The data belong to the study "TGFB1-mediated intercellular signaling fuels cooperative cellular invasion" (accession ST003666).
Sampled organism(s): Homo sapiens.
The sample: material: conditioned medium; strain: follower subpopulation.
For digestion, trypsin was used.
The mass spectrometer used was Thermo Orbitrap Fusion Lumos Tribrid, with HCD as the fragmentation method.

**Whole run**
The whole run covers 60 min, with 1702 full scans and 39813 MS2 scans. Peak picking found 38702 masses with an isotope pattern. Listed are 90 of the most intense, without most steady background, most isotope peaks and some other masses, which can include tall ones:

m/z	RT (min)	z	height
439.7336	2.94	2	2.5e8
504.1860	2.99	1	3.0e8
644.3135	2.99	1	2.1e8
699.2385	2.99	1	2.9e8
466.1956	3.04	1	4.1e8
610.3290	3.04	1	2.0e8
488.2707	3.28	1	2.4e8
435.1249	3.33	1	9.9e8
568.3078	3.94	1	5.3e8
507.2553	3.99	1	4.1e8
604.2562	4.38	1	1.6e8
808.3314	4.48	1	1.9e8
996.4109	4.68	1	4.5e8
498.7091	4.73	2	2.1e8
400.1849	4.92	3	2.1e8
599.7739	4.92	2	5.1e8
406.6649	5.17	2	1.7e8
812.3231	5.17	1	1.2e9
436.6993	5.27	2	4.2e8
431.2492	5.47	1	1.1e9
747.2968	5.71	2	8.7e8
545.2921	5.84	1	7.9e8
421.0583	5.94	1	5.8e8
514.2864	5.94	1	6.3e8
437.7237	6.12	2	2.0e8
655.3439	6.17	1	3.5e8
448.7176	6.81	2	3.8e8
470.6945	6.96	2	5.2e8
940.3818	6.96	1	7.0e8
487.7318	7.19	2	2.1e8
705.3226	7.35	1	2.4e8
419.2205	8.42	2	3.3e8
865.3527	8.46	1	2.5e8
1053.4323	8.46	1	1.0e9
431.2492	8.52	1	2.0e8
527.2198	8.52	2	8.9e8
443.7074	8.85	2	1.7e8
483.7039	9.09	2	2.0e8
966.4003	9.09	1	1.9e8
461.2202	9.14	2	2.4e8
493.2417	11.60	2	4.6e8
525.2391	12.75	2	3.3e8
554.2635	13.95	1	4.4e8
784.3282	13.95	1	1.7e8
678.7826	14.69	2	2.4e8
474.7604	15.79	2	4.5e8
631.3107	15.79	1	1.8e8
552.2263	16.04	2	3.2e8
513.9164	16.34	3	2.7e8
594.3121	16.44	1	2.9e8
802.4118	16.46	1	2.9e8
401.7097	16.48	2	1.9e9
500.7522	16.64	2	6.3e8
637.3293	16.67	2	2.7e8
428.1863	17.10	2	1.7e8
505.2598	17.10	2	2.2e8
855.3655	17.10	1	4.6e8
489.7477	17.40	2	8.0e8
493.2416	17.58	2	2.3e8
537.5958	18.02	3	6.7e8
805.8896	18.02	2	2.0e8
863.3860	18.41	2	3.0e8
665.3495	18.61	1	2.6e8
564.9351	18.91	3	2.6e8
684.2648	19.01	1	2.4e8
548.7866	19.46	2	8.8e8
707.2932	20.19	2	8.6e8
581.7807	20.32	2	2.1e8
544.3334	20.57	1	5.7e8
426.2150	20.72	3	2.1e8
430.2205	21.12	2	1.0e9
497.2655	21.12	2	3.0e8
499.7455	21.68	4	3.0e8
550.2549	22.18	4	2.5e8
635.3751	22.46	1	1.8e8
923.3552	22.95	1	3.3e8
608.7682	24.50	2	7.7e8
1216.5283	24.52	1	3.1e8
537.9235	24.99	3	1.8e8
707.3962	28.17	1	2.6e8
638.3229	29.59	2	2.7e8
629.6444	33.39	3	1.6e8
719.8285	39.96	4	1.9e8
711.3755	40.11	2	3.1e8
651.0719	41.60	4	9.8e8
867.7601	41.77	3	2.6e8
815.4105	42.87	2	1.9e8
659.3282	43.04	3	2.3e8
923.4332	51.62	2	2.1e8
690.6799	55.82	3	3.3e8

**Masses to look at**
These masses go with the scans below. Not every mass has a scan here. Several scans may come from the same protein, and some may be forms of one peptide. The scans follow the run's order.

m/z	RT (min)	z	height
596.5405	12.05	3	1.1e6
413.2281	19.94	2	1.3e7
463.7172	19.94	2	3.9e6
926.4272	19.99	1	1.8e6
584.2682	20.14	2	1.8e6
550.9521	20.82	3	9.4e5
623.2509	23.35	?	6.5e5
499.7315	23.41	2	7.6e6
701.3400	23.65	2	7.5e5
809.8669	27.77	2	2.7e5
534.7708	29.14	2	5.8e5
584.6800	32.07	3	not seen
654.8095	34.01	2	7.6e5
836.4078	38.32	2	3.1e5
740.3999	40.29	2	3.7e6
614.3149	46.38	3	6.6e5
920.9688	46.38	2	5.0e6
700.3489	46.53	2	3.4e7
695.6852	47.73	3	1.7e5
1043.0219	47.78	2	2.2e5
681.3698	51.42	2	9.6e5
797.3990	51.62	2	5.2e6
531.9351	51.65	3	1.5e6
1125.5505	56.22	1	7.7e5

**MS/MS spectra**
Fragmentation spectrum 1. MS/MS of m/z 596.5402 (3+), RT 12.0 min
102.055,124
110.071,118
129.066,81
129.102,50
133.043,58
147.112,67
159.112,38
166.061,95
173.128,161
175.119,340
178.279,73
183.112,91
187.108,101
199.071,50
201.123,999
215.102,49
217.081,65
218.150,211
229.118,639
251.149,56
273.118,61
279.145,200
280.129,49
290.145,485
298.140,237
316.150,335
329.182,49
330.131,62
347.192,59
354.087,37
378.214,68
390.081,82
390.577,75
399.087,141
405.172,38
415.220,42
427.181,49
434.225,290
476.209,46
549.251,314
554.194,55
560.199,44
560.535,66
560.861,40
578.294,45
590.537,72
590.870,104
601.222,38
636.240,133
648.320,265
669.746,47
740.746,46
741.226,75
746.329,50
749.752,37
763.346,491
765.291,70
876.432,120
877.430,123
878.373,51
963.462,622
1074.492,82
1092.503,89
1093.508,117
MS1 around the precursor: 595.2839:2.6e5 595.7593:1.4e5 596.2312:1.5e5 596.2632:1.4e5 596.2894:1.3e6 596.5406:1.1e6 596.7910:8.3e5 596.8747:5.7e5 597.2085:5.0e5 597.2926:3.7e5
Assigned peaks:
175.119  y1 +R
290.145  y2 +D
405.172  y3 +D
476.209  y4 +A
636.240  y5 +C(cam)
765.291  y6 +E
878.373  y7 +L
601.222  y10++ +GD(ca)L
669.746  y11++ +H
399.087  b6++
273.118  y2-NH3
390.081  b6-H2O++
102.055  a1
590.537  prec-H2O+++
590.870  prec-NH3+++
110.071  imm(H)
133.043  imm(C(cam))
Potential peptides:
1. EC(cam)C(cam)HGDLLEC(cam)ADDR, carrying a calcium ion in place of two protons (+37.947 Da) at an undetermined site: 90%
Source protein: Albumin (ALB, P02769, Bos taurus), a common contaminant

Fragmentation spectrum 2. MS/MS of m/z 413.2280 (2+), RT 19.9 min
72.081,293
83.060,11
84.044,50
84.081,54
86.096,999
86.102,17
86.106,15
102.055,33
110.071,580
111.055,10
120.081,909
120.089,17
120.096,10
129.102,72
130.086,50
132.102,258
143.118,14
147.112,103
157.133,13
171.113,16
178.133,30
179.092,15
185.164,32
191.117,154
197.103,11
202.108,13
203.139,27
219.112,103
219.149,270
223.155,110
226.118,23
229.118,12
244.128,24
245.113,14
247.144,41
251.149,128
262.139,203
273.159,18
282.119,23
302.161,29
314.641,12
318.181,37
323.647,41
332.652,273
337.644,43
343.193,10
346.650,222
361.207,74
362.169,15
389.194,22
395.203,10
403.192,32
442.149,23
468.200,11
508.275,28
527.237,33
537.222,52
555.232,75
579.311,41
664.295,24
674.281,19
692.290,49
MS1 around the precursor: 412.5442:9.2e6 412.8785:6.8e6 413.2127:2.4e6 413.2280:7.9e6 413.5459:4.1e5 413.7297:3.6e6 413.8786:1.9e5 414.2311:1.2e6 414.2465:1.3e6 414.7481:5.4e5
Assigned peaks:
147.112  y1 +K
262.139  y2 +D
361.207  y3 +V
508.275  y4 +F
579.311  y5 +A
247.144  b2 +FV
318.181  b3 +A
129.102  y1-H2O
130.086  y1-NH3
244.128  y2-H2O
245.113  y2-NH3
343.193  y3-H2O
219.149  a2
362.169  int. FVD
72.081  imm(V)
84.081  imm(K-NH3)
120.081  imm(F)
Potential peptides:
1. FVAFVDK: 80%
Source protein: Albumin (ALB, P02769, Bos taurus), a common contaminant, if the peptide is right

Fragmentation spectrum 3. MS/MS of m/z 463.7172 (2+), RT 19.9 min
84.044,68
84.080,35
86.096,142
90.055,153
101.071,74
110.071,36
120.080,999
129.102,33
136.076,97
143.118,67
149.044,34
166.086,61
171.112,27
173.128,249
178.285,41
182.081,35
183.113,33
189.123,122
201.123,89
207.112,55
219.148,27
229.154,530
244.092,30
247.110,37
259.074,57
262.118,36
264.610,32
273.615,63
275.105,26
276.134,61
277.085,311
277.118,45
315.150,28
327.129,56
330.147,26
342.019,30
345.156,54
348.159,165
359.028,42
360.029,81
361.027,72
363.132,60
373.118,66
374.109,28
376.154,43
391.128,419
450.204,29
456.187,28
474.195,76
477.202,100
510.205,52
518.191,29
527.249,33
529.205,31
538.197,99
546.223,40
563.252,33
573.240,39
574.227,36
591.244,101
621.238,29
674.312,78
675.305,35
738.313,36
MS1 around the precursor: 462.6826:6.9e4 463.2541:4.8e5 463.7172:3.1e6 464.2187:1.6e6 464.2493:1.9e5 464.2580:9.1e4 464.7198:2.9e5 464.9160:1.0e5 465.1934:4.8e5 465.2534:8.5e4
Assigned peaks:
90.055  y1 +A
189.123  y2 +V
201.123  b2 +TV
348.159  b3 +M(ox)
477.202  b4 +E
591.244  b5 +N
738.313  b6 +F
171.112  y2-H2O
183.113  b2-H2O
330.147  b3-H2O
527.249  b5-CH4SO
573.240  b5-H2O
674.312  b6-CH4SO
173.128  a2
563.252  a5
373.118  int. M(ox)EN-H2O
376.154  int. VM(ox)E
391.128  int. M(ox)EN
538.197  int. M(ox)ENF
84.044  imm(E-H2O)
120.080  imm(F)
Potential peptides:
1. TVM(ox)ENFVA: 99%
Source protein: Albumin (ALB, P02769, Bos taurus), a common contaminant

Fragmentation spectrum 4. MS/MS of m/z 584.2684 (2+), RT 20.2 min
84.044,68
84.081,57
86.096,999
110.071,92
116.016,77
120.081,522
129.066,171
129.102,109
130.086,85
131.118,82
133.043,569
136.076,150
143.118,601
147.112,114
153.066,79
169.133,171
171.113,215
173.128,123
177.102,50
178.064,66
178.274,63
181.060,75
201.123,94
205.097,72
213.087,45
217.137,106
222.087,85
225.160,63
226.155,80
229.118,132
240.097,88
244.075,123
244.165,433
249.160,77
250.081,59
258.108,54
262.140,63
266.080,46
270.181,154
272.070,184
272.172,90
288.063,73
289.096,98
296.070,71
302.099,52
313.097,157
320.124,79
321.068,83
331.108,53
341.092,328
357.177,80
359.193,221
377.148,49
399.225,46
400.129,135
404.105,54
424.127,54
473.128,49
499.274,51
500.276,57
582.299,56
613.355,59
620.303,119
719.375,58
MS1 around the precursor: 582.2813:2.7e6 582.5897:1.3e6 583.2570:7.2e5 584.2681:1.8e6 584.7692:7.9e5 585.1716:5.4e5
Assigned peaks:
147.112  y1 +K
244.165  y2 +P
359.193  y3 +D
620.303  y5 +FN
719.375  y6 +V
205.097  b2 +FG
320.124  b3 +D
129.102  y1-H2O
130.086  y1-NH3
226.155  y2-H2O
177.102  a2
302.099  int. GDE
377.148  int. FND
84.044  imm(E-H2O)
84.081  imm(K-NH3)
120.081  imm(F)
Potential peptides:
1. FGDEVFNDPK: 99%
Source protein: Laminin subunit gamma-1 (LAMC1, P11047)

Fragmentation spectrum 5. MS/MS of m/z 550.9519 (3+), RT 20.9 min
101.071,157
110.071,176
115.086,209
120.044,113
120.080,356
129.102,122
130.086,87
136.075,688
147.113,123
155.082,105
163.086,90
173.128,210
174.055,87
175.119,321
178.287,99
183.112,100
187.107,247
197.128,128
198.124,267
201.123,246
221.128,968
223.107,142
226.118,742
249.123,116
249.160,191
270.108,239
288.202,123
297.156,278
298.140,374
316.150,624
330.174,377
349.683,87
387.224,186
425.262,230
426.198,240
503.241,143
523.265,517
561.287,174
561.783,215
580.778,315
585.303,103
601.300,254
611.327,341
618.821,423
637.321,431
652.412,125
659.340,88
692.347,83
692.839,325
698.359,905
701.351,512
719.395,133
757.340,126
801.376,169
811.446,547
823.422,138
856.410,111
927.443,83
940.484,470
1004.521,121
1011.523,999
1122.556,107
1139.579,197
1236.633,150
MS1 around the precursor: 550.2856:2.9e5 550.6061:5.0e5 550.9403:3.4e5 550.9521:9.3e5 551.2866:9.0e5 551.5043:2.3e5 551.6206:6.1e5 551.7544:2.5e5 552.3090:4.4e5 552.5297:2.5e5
Assigned peaks:
175.119  y1 +R
288.202  y2 +L
425.262  y3 +H
611.327  y5 +GE
698.359  y6 +S
349.683  y6++
811.446  y7 +I
940.484  y8 +E
1011.523  y9 +A
1139.579  y10 +Q
1236.633  y11 +P
618.821  y11++
201.123  b2 +LS
316.150  b3 +D
1122.556  y10-NH3
561.287  y10-H2O++
561.783  y10-NH3++
183.112  b2-H2O
298.140  b3-H2O
173.128  a2
197.128  int. VP
198.124  int. PQ-CO
226.118  int. PQ
297.156  int. PQA
426.198  int. PQAE
101.071  imm(Q)
110.071  imm(H)
Potential peptides:
1. LSDVPQAEISGEHLR: 99%
Source protein: Glypican-1 (GPC1, P35052)

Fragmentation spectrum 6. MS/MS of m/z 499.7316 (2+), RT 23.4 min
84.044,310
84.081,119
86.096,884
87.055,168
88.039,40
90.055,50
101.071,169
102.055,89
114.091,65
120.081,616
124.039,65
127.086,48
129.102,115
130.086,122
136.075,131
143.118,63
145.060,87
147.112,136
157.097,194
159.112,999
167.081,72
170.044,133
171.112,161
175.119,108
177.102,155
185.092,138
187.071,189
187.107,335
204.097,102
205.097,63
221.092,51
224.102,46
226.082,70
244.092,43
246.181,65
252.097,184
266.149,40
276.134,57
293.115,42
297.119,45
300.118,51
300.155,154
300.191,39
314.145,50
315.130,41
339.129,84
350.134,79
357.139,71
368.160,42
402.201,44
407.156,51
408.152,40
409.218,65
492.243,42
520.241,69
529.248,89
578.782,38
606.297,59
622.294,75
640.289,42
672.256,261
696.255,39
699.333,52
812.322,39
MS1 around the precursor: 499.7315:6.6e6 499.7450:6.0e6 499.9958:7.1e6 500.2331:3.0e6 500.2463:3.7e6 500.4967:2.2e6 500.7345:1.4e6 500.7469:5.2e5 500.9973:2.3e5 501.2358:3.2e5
Assigned peaks:
90.055  y1 +A
204.097  y2 +N
171.112  b2 +LG
300.155  b3 +E
520.241  b5 +YG
187.071  y2-NH3
314.145  y3-H2O
315.130  y3-NH3
143.118  a2
492.243  a5
350.134  int. GEY
368.160  int. YGF
407.156  int. GEYG
84.044  imm(E-H2O)
86.096  imm(L/I)
87.055  imm(N)
101.071  imm(Q)
102.055  imm(E)
120.081  imm(F)
136.075  imm(Y)
Potential peptides:
1. LGEYGFQNA: 70%
Source protein: Albumin (ALB, P02769, Bos taurus), a common contaminant, if the peptide is right

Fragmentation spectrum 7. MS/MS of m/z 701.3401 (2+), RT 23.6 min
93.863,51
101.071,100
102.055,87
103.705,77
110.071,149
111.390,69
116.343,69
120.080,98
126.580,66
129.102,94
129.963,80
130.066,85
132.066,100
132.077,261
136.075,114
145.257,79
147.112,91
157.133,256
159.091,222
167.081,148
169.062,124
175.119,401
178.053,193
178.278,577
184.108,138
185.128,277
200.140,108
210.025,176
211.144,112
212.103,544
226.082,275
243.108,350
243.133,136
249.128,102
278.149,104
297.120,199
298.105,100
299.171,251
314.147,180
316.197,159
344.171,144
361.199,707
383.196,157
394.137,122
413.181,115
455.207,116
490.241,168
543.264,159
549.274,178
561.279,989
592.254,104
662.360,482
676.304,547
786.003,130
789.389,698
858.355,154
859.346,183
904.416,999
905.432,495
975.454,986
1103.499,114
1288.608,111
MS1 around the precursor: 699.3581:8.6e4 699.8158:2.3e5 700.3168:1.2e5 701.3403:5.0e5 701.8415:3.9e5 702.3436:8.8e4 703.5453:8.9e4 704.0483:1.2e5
Assigned peaks:
175.119  y1 +R
361.199  y2 +W
490.241  y3 +E
561.279  y4 +A
676.304  y5 +D
789.389  y6 +L
904.416  y7 +D
975.454  y8 +A
185.128  b2 +LA
299.171  b3 +N
344.171  y2-NH3
543.264  y4-H2O
157.133  a2
243.108  int. NQ
314.147  int. ANQ
101.071  imm(Q)
102.055  imm(E)
159.091  imm(W)
Potential peptides:
1. LANQADLDAEWR: 99%
Source protein: Glypican-1 (GPC1, P35052)

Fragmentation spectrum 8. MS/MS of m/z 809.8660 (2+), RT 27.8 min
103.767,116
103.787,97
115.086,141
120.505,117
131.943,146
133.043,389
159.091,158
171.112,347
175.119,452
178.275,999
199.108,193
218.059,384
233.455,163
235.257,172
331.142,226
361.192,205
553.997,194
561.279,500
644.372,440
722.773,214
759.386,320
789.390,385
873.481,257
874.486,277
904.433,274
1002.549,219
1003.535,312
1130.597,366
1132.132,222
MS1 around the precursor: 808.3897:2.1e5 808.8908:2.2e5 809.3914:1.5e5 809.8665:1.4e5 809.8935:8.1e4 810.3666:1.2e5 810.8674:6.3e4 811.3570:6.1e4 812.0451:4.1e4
Compared with scan 7, this peptide measures about 217.05 Da heavier. Recurring here: scan 7's y1, y2, y4 and y6.
Assigned peaks:
175.119  y1 +R
361.192  y2 +W
561.279  y4 +AE
789.390  y6 +LD
218.059  b2 +GC(cam)
331.142  b3 +L
133.043  imm(C(cam))
159.091  imm(W)
Potential peptides:
1. GC(cam)LANQADLDAEWR: 99%
Source protein: Glypican-1 (GPC1, P35052)

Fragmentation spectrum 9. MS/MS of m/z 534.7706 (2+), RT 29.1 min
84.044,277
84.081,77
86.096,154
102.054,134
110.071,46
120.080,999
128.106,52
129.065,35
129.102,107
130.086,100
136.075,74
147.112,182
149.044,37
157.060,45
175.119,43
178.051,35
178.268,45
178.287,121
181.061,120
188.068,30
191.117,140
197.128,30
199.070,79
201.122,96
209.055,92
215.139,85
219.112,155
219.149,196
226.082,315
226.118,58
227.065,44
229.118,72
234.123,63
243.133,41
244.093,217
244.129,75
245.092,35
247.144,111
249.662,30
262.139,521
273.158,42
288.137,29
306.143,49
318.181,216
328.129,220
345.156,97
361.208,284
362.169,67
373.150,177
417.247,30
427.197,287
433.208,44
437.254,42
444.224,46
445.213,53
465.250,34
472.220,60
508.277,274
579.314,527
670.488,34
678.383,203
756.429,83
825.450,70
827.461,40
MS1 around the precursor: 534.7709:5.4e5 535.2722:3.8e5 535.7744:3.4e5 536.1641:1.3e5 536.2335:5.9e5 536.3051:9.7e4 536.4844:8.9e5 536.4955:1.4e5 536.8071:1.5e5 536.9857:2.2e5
Assigned peaks:
147.112  y1 +K
262.139  y2 +D
361.208  y3 +V
508.277  y4 +F
579.314  y5 +A
678.383  y6 +V
825.450  y7 +F
244.093  b2 +EN
129.102  y1-H2O
130.086  y1-NH3
244.129  y2-H2O
226.082  b2-H2O
227.065  b2-NH3
373.150  b3-H2O
472.220  b4-H2O
102.054  a1
191.117  int. AF-CO
219.112  int. AF
219.149  int. FV-CO
247.144  int. FV
318.181  int. FVA
362.169  int. FVD
417.247  int. VAFV
433.208  int. AFVD
465.250  int. FVAF
84.044  imm(E-H2O)
84.081  imm(K-NH3)
120.080  imm(F)
Potential peptides:
1. ENFVAFVDK: 99%
Source protein: Albumin (ALB, P02769, Bos taurus), a common contaminant

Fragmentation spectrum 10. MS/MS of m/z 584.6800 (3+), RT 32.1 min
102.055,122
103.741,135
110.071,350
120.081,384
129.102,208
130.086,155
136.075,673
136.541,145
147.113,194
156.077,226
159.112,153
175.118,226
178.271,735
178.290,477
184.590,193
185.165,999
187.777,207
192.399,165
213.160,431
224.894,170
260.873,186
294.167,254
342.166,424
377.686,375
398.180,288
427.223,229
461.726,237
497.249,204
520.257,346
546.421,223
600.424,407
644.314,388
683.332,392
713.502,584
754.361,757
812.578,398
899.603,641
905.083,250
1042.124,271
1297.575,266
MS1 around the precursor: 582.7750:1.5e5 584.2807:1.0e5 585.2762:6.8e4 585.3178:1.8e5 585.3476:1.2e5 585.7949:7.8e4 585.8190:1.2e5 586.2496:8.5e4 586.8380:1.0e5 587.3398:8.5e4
Assigned peaks:
147.113  y1 +K
600.424  y5
713.502  y6 +L
812.578  y7 +V
899.603  y8 +S
294.167  b2 +RH
520.257  b4 +PE
683.332  b5 +Y
342.166  b5++
754.361  b6 +A
377.686  b6++
427.223  b7++ +V
129.102  y1-H2O
130.086  y1-NH3
461.726  b8-H2O++
185.165  int. VL-CO
213.160  int. VL
102.055  imm(E)
110.071  imm(H)
136.075  imm(Y)
Potential peptides:
1. RHPEYAVSVLLRLAK: 99%
Source protein: Albumin (ALB, P02769, Bos taurus), a common contaminant

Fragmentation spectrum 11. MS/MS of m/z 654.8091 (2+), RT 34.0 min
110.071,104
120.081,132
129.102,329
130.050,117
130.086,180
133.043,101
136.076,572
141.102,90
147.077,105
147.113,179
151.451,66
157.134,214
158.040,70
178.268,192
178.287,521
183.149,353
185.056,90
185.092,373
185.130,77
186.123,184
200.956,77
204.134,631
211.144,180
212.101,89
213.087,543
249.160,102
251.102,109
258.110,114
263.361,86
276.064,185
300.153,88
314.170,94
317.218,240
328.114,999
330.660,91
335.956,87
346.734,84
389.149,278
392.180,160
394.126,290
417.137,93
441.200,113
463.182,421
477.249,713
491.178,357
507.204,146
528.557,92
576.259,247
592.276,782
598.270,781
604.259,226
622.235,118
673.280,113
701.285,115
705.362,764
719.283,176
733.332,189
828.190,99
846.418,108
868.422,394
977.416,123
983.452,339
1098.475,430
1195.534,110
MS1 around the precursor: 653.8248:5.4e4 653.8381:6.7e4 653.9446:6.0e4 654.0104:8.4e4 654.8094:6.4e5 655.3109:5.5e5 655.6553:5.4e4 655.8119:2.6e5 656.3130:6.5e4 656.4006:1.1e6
Assigned peaks:
147.113  y1 +K
204.134  y2 +G
317.218  y3 +L
477.249  y4 +C(cam)
592.276  y5 +D
705.362  y6 +L
868.422  y7 +Y
983.452  y8 +D
1098.475  y9 +D
1195.534  y10 +P
598.270  y10++
211.144  b2 +LP
441.200  b4 +DD
604.259  b5 +Y
129.102  y1-H2O
130.086  y1-NH3
186.123  y2-H2O
183.149  a2
185.092  int. PD-CO
213.087  int. PD
276.064  int. DC(cam)
328.114  int. PDD
389.149  int. LDC(cam)
392.180  int. DYL
394.126  int. DDY
491.178  int. PDDY
719.283  int. PDDYLD
133.043  imm(C(cam))
136.076  imm(Y)
Potential peptides:
1. LPDDYLDC(cam)LGK: 99%
Source protein: Glypican-1 (GPC1, P35052)

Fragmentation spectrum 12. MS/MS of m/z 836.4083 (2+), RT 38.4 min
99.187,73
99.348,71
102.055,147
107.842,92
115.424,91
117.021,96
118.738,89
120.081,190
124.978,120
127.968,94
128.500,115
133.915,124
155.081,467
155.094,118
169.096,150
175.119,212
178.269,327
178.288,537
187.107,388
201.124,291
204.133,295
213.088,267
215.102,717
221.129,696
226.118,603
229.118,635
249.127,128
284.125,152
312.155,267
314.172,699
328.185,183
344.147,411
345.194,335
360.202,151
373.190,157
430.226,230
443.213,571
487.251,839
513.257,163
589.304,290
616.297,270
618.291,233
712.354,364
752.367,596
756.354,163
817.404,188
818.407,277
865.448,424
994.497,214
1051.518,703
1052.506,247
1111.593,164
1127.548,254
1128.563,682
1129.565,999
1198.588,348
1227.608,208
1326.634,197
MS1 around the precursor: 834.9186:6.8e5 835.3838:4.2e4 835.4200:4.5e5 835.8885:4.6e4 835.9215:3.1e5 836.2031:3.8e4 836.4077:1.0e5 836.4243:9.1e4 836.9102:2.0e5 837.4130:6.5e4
Assigned peaks:
175.119  y1 +R
360.202  y3 +NA
589.304  y5 +TQ
752.367  y6 +Y
865.448  y7 +L
994.497  y8 +E
1051.518  y9 +G
1198.588  y10 +F
1326.634  y12 +GA
712.354  y13++ +P
249.127  b2 +TF
221.129  a2
226.118  int. PGA
373.190  int. FPGA
102.055  imm(E)
120.081  imm(F)
Potential peptides:
1. TFPGAFGELYTQNAR: 99%
Source protein: Glypican-1 (GPC1, P35052)

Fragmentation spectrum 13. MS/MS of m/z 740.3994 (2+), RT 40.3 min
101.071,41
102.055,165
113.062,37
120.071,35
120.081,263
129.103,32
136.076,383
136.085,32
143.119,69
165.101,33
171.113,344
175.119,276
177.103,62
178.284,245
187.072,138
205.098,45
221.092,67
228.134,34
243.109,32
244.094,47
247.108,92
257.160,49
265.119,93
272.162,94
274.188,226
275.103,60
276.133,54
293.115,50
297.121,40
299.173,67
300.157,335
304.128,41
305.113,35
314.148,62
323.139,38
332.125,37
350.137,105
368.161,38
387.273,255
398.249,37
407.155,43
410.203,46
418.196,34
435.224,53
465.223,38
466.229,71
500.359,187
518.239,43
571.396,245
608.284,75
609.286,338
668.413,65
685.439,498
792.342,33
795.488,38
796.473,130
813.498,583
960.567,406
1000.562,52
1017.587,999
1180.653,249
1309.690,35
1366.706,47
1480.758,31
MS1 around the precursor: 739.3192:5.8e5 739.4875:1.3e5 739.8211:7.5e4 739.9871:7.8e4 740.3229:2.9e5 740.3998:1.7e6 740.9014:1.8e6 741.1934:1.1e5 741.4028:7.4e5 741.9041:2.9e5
Assigned peaks:
175.119  y1 +R
274.188  y2 +V
387.273  y3 +I
500.359  y4 +L
571.396  y5 +A
685.439  y6 +N
813.498  y7 +Q
960.567  y8 +F
1017.587  y9 +G
1180.653  y10 +Y
1309.690  y11 +E
1366.706  y12 +G
171.113  b2 +LG
300.157  b3 +E
257.160  y2-NH3
668.413  y6-NH3
796.473  y7-NH3
1000.562  y9-NH3
143.119  a2
272.162  a3
177.103  int. GF-CO
187.072  int. GE
205.098  int. GF
221.092  int. YG
243.109  int. QN
265.119  int. EY-CO
275.103  int. EY-H2O
276.133  int. FQ
293.115  int. EY
299.173  int. NAL
314.148  int. QNA
332.125  int. GEY-H2O
350.137  int. GEY
368.161  int. YGF
407.155  int. GEYG
101.071  imm(Q)
102.055  imm(E)
120.081  imm(F)
136.076  imm(Y)
Potential peptides:
1. LGEYGFQNALIVR: 99%
Source protein: Albumin (ALB, P02769, Bos taurus), a common contaminant

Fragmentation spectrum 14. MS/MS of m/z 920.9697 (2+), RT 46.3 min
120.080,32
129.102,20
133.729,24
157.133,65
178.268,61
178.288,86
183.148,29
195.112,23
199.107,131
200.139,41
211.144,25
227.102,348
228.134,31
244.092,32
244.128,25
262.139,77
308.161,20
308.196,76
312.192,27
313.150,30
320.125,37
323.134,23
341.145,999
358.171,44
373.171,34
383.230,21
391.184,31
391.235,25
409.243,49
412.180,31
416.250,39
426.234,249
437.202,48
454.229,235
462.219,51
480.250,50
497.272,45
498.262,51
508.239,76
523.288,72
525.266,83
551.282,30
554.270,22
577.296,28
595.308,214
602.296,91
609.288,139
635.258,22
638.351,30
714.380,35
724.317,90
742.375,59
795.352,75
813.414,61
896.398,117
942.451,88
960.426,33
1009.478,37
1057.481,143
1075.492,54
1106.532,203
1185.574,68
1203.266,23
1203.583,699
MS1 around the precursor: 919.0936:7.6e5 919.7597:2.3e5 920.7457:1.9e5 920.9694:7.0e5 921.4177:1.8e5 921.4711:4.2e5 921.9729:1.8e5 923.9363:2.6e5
Assigned peaks:
262.139  y2 +DK
391.184  y3 +E
462.219  y4 +A
609.288  y5 +F
724.317  y6 +D
795.352  y7 +A
896.398  y8 +T
1009.478  y9 +L
1106.532  y10 +P
1203.583  y11 +P
602.296  y11++
525.266  b5
638.351  b6 +L
129.102  y1-H2O
244.128  y2-H2O
373.171  y3-H2O
1185.574  y11-H2O
508.239  b5-NH3
157.133  a2
497.272  a5
308.196  int. LPP
312.192  int. PLT
323.134  int. PEN-H2O
341.145  int. PEN
383.230  int. PLTA
409.243  int. PPLT
454.229  int. IPEN
551.282  int. PENLP
595.308  int. PPLTAD
120.080  imm(F)
Potential peptides:
1. AIPENLPPLTADFAEDK: 99%
Source protein: Albumin (ALB, P02769, Bos taurus), a common contaminant

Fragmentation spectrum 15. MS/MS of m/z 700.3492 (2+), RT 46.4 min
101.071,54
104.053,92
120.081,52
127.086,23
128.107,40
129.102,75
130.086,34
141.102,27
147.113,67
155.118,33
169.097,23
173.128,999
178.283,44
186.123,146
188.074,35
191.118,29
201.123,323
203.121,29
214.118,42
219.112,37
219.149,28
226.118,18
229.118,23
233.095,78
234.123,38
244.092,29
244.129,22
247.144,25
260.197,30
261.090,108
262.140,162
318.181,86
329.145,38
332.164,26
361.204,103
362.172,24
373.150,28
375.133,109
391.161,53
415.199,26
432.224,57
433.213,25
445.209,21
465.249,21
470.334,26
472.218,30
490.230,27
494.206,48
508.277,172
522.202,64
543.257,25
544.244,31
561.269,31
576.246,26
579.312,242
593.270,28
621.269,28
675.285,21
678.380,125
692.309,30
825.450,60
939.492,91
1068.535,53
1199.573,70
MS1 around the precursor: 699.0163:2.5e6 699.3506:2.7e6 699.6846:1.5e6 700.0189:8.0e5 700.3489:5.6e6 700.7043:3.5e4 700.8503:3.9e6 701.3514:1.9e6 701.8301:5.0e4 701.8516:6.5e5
Compared with scan 9, the neutral mass is about 331.16 Da heavier. Shared peaks include scan 9's y1, y2, y3, y4, y5, y6 and y7.
Assigned peaks:
147.113  y1 +K
262.140  y2 +D
361.204  y3 +V
508.277  y4 +F
579.312  y5 +A
678.380  y6 +V
825.450  y7 +F
939.492  y8 +N
1068.535  y9 +E
1199.573  y10 +M
201.123  b2 +TV
332.164  b3 +M
129.102  y1-H2O
130.086  y1-NH3
244.129  y2-H2O
173.128  a2
191.118  int. AF-CO
219.112  int. AF
219.149  int. FV-CO
233.095  int. ME-CO
244.092  int. EN
247.144  int. FV
261.090  int. ME
318.181  int. FVA
362.172  int. FVD
373.150  int. ENF-H2O
375.133  int. MEN
391.161  int. ENF
432.224  int. NFVA
465.249  int. FVAF
490.230  int. ENFV
522.202  int. MENF
104.053  imm(M)
120.081  imm(F)
Potential peptides:
1. TVMENFVAFVDK: 99%
Source protein: Albumin (ALB, P02769, Bos taurus), a common contaminant

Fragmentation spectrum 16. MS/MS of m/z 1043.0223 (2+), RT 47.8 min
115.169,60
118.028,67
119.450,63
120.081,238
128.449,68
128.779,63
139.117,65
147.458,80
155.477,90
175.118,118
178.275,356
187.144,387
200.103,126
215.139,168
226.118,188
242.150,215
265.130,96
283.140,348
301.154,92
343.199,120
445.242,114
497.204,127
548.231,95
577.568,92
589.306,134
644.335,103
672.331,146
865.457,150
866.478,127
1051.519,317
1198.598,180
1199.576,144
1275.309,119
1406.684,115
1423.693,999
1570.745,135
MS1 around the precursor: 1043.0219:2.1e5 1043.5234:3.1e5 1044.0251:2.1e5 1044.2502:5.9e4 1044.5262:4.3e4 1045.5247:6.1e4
Compared with scan 12, the neutral mass is about 413.23 Da heavier. Recurring here: scan 12's y1, y5, y7, y9 and y10.
Assigned peaks:
175.118  y1 +R
589.306  y5
865.457  y7 +LY
1051.519  y9 +GE
1198.598  y10 +F
1423.693  y13 +PGA
1570.745  y14 +F
215.139  b2 +TL
343.199  b3 +Q
1406.684  y13-NH3
644.335  b6-H2O
187.144  a2
200.103  int. QA
226.118  int. PGA
242.150  int. LQ
120.081  imm(F)
Potential peptides:
1. TLQATFPGAFGELYTQNAR: 99%
Source protein: Glypican-1 (GPC1, P35052)

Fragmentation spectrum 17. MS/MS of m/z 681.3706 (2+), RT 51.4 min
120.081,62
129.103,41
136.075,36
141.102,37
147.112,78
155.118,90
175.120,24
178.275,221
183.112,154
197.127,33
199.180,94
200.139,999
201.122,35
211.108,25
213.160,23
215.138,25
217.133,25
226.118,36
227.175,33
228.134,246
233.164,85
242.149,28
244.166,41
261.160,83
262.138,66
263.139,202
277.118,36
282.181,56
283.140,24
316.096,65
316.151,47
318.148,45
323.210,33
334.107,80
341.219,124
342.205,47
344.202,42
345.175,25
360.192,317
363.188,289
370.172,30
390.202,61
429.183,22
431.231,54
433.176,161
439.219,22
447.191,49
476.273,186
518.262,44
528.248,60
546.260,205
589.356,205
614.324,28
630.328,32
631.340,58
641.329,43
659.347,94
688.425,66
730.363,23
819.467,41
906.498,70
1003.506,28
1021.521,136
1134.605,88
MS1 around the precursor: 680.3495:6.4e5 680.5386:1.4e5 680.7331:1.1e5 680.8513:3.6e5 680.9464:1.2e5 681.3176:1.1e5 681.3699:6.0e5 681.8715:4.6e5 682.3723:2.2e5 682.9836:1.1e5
Assigned peaks:
147.112  y1 +K
262.138  y2 +D
363.188  y3 +T
476.273  y4 +I
589.356  y5 +L
688.425  y6 +V
819.467  y7 +M
906.498  y8 +S
1021.521  y9 +D
1134.605  y10 +L
228.134  b2 +NL
341.219  b3 +L
129.103  y1-H2O
345.175  y3-H2O
1003.506  y9-H2O
211.108  b2-NH3
323.210  b3-H2O
439.219  b4-NH3
200.139  a2
197.127  int. IT-H2O
199.180  int. LL-CO
213.160  int. VL
215.138  int. IT
227.175  int. LL
316.096  int. DSM-H2O
316.151  int. LDS
318.148  int. SMV
334.107  int. DSM
342.205  int. LLD
344.202  int. MVL
431.231  int. SMVL
433.176  int. DSMV
447.191  int. LDSM
Potential peptides:
1. NLLDSMVLITDK: 99%
Source protein: Glypican-1 (GPC1, P35052)

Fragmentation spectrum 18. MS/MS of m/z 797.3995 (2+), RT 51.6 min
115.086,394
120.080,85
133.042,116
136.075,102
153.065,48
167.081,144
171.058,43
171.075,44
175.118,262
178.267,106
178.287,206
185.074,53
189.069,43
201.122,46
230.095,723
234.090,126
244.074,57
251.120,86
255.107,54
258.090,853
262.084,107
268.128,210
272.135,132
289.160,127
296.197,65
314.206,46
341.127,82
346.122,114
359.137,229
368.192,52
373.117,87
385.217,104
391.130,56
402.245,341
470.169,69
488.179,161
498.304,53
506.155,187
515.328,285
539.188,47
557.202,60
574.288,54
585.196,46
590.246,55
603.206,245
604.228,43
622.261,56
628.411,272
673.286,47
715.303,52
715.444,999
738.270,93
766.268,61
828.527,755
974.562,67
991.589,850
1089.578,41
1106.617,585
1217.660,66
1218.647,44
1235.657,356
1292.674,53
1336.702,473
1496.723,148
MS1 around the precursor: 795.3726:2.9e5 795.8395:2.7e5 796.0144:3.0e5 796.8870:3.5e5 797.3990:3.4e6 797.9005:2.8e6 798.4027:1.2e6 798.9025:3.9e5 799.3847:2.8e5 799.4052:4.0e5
Assigned peaks:
175.118  y1 +R
289.160  y2 +N
402.245  y3 +L
515.328  y4 +I
628.411  y5 +L
715.444  y6 +S
828.527  y7 +L
991.589  y8 +Y
1106.617  y9 +D
1235.657  y10 +E
1336.702  y11 +T
1496.723  y12 +C(cam)
258.090  b2 +PC(cam)
359.137  b3 +T
488.179  b4 +E
603.206  b5 +D
766.268  b6 +Y
272.135  y2-NH3
385.217  y3-NH3
498.304  y4-NH3
974.562  y8-NH3
341.127  b3-H2O
470.169  b4-H2O
585.196  b5-H2O
230.095  a2
738.270  a6
201.122  int. LS
234.090  int. C(cam)T-CO
244.074  int. C(cam)T-H2O
262.084  int. C(cam)T
296.197  int. LSL-H2O
314.206  int. LSL
346.122  int. TED
373.117  int. C(cam)TE-H2O
391.130  int. C(cam)TE
506.155  int. C(cam)TED
133.042  imm(C(cam))
136.075  imm(Y)
Potential peptides:
1. PC(cam)TEDYLSLILNR: 99%
Source protein: Albumin (ALB, P02769, Bos taurus), a common contaminant

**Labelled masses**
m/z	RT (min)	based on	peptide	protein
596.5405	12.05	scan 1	EC(cam)C(cam)HGDLLEC(cam)ADDR plus a calcium ion in place of two protons (+37.947 Da), site not determined	ALB of Bos taurus, a contaminant
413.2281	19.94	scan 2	FVAFVDK (uncertain)	ALB of Bos taurus, a contaminant, if the peptide is right
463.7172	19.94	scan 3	TVM(ox)ENFVA	ALB of Bos taurus, a contaminant
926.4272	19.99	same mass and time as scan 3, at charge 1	TVM(ox)ENFVA	ALB of Bos taurus, a contaminant
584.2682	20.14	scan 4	FGDEVFNDPK	LAMC1
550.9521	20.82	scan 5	LSDVPQAEISGEHLR	GPC1
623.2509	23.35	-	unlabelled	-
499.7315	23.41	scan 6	LGEYGFQNA (uncertain)	ALB of Bos taurus, a contaminant, if the peptide is right
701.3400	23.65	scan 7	LANQADLDAEWR	GPC1
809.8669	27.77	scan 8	GC(cam)LANQADLDAEWR	GPC1
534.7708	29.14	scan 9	ENFVAFVDK	ALB of Bos taurus, a contaminant
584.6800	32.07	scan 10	RHPEYAVSVLLRLAK	ALB of Bos taurus, a contaminant
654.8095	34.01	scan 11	LPDDYLDC(cam)LGK	GPC1
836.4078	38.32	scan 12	TFPGAFGELYTQNAR	GPC1
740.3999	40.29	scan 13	LGEYGFQNALIVR	ALB of Bos taurus, a contaminant
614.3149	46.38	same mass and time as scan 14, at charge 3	AIPENLPPLTADFAEDK	ALB of Bos taurus, a contaminant
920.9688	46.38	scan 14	AIPENLPPLTADFAEDK	ALB of Bos taurus, a contaminant
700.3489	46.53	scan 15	TVMENFVAFVDK	ALB of Bos taurus, a contaminant
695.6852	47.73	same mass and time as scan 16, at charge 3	TLQATFPGAFGELYTQNAR	GPC1
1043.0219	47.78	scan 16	TLQATFPGAFGELYTQNAR	GPC1
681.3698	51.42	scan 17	NLLDSMVLITDK	GPC1
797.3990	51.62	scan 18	PC(cam)TEDYLSLILNR	ALB of Bos taurus, a contaminant
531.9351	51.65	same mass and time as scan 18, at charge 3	PC(cam)TEDYLSLILNR	ALB of Bos taurus, a contaminant
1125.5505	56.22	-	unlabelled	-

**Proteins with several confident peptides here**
- Scans 1, 3, 9, 10, 13, 14, 15 and 18: 8 peptides of Albumin (ALB, P02769, Bos taurus), a common contaminant. These scans cover residues 267-280, 320-336, 360-374, 421-433, 470-482 and 569-580 of its 607 residues. Scans 2 and 6 may belong here too.
- Scans 5, 7, 8, 11, 12, 16 and 17: 7 peptides of Glypican-1 (GPC1, P35052). These scans cover residues 46-60, 121-139, 184-194 and 278-303 of its 558 residues.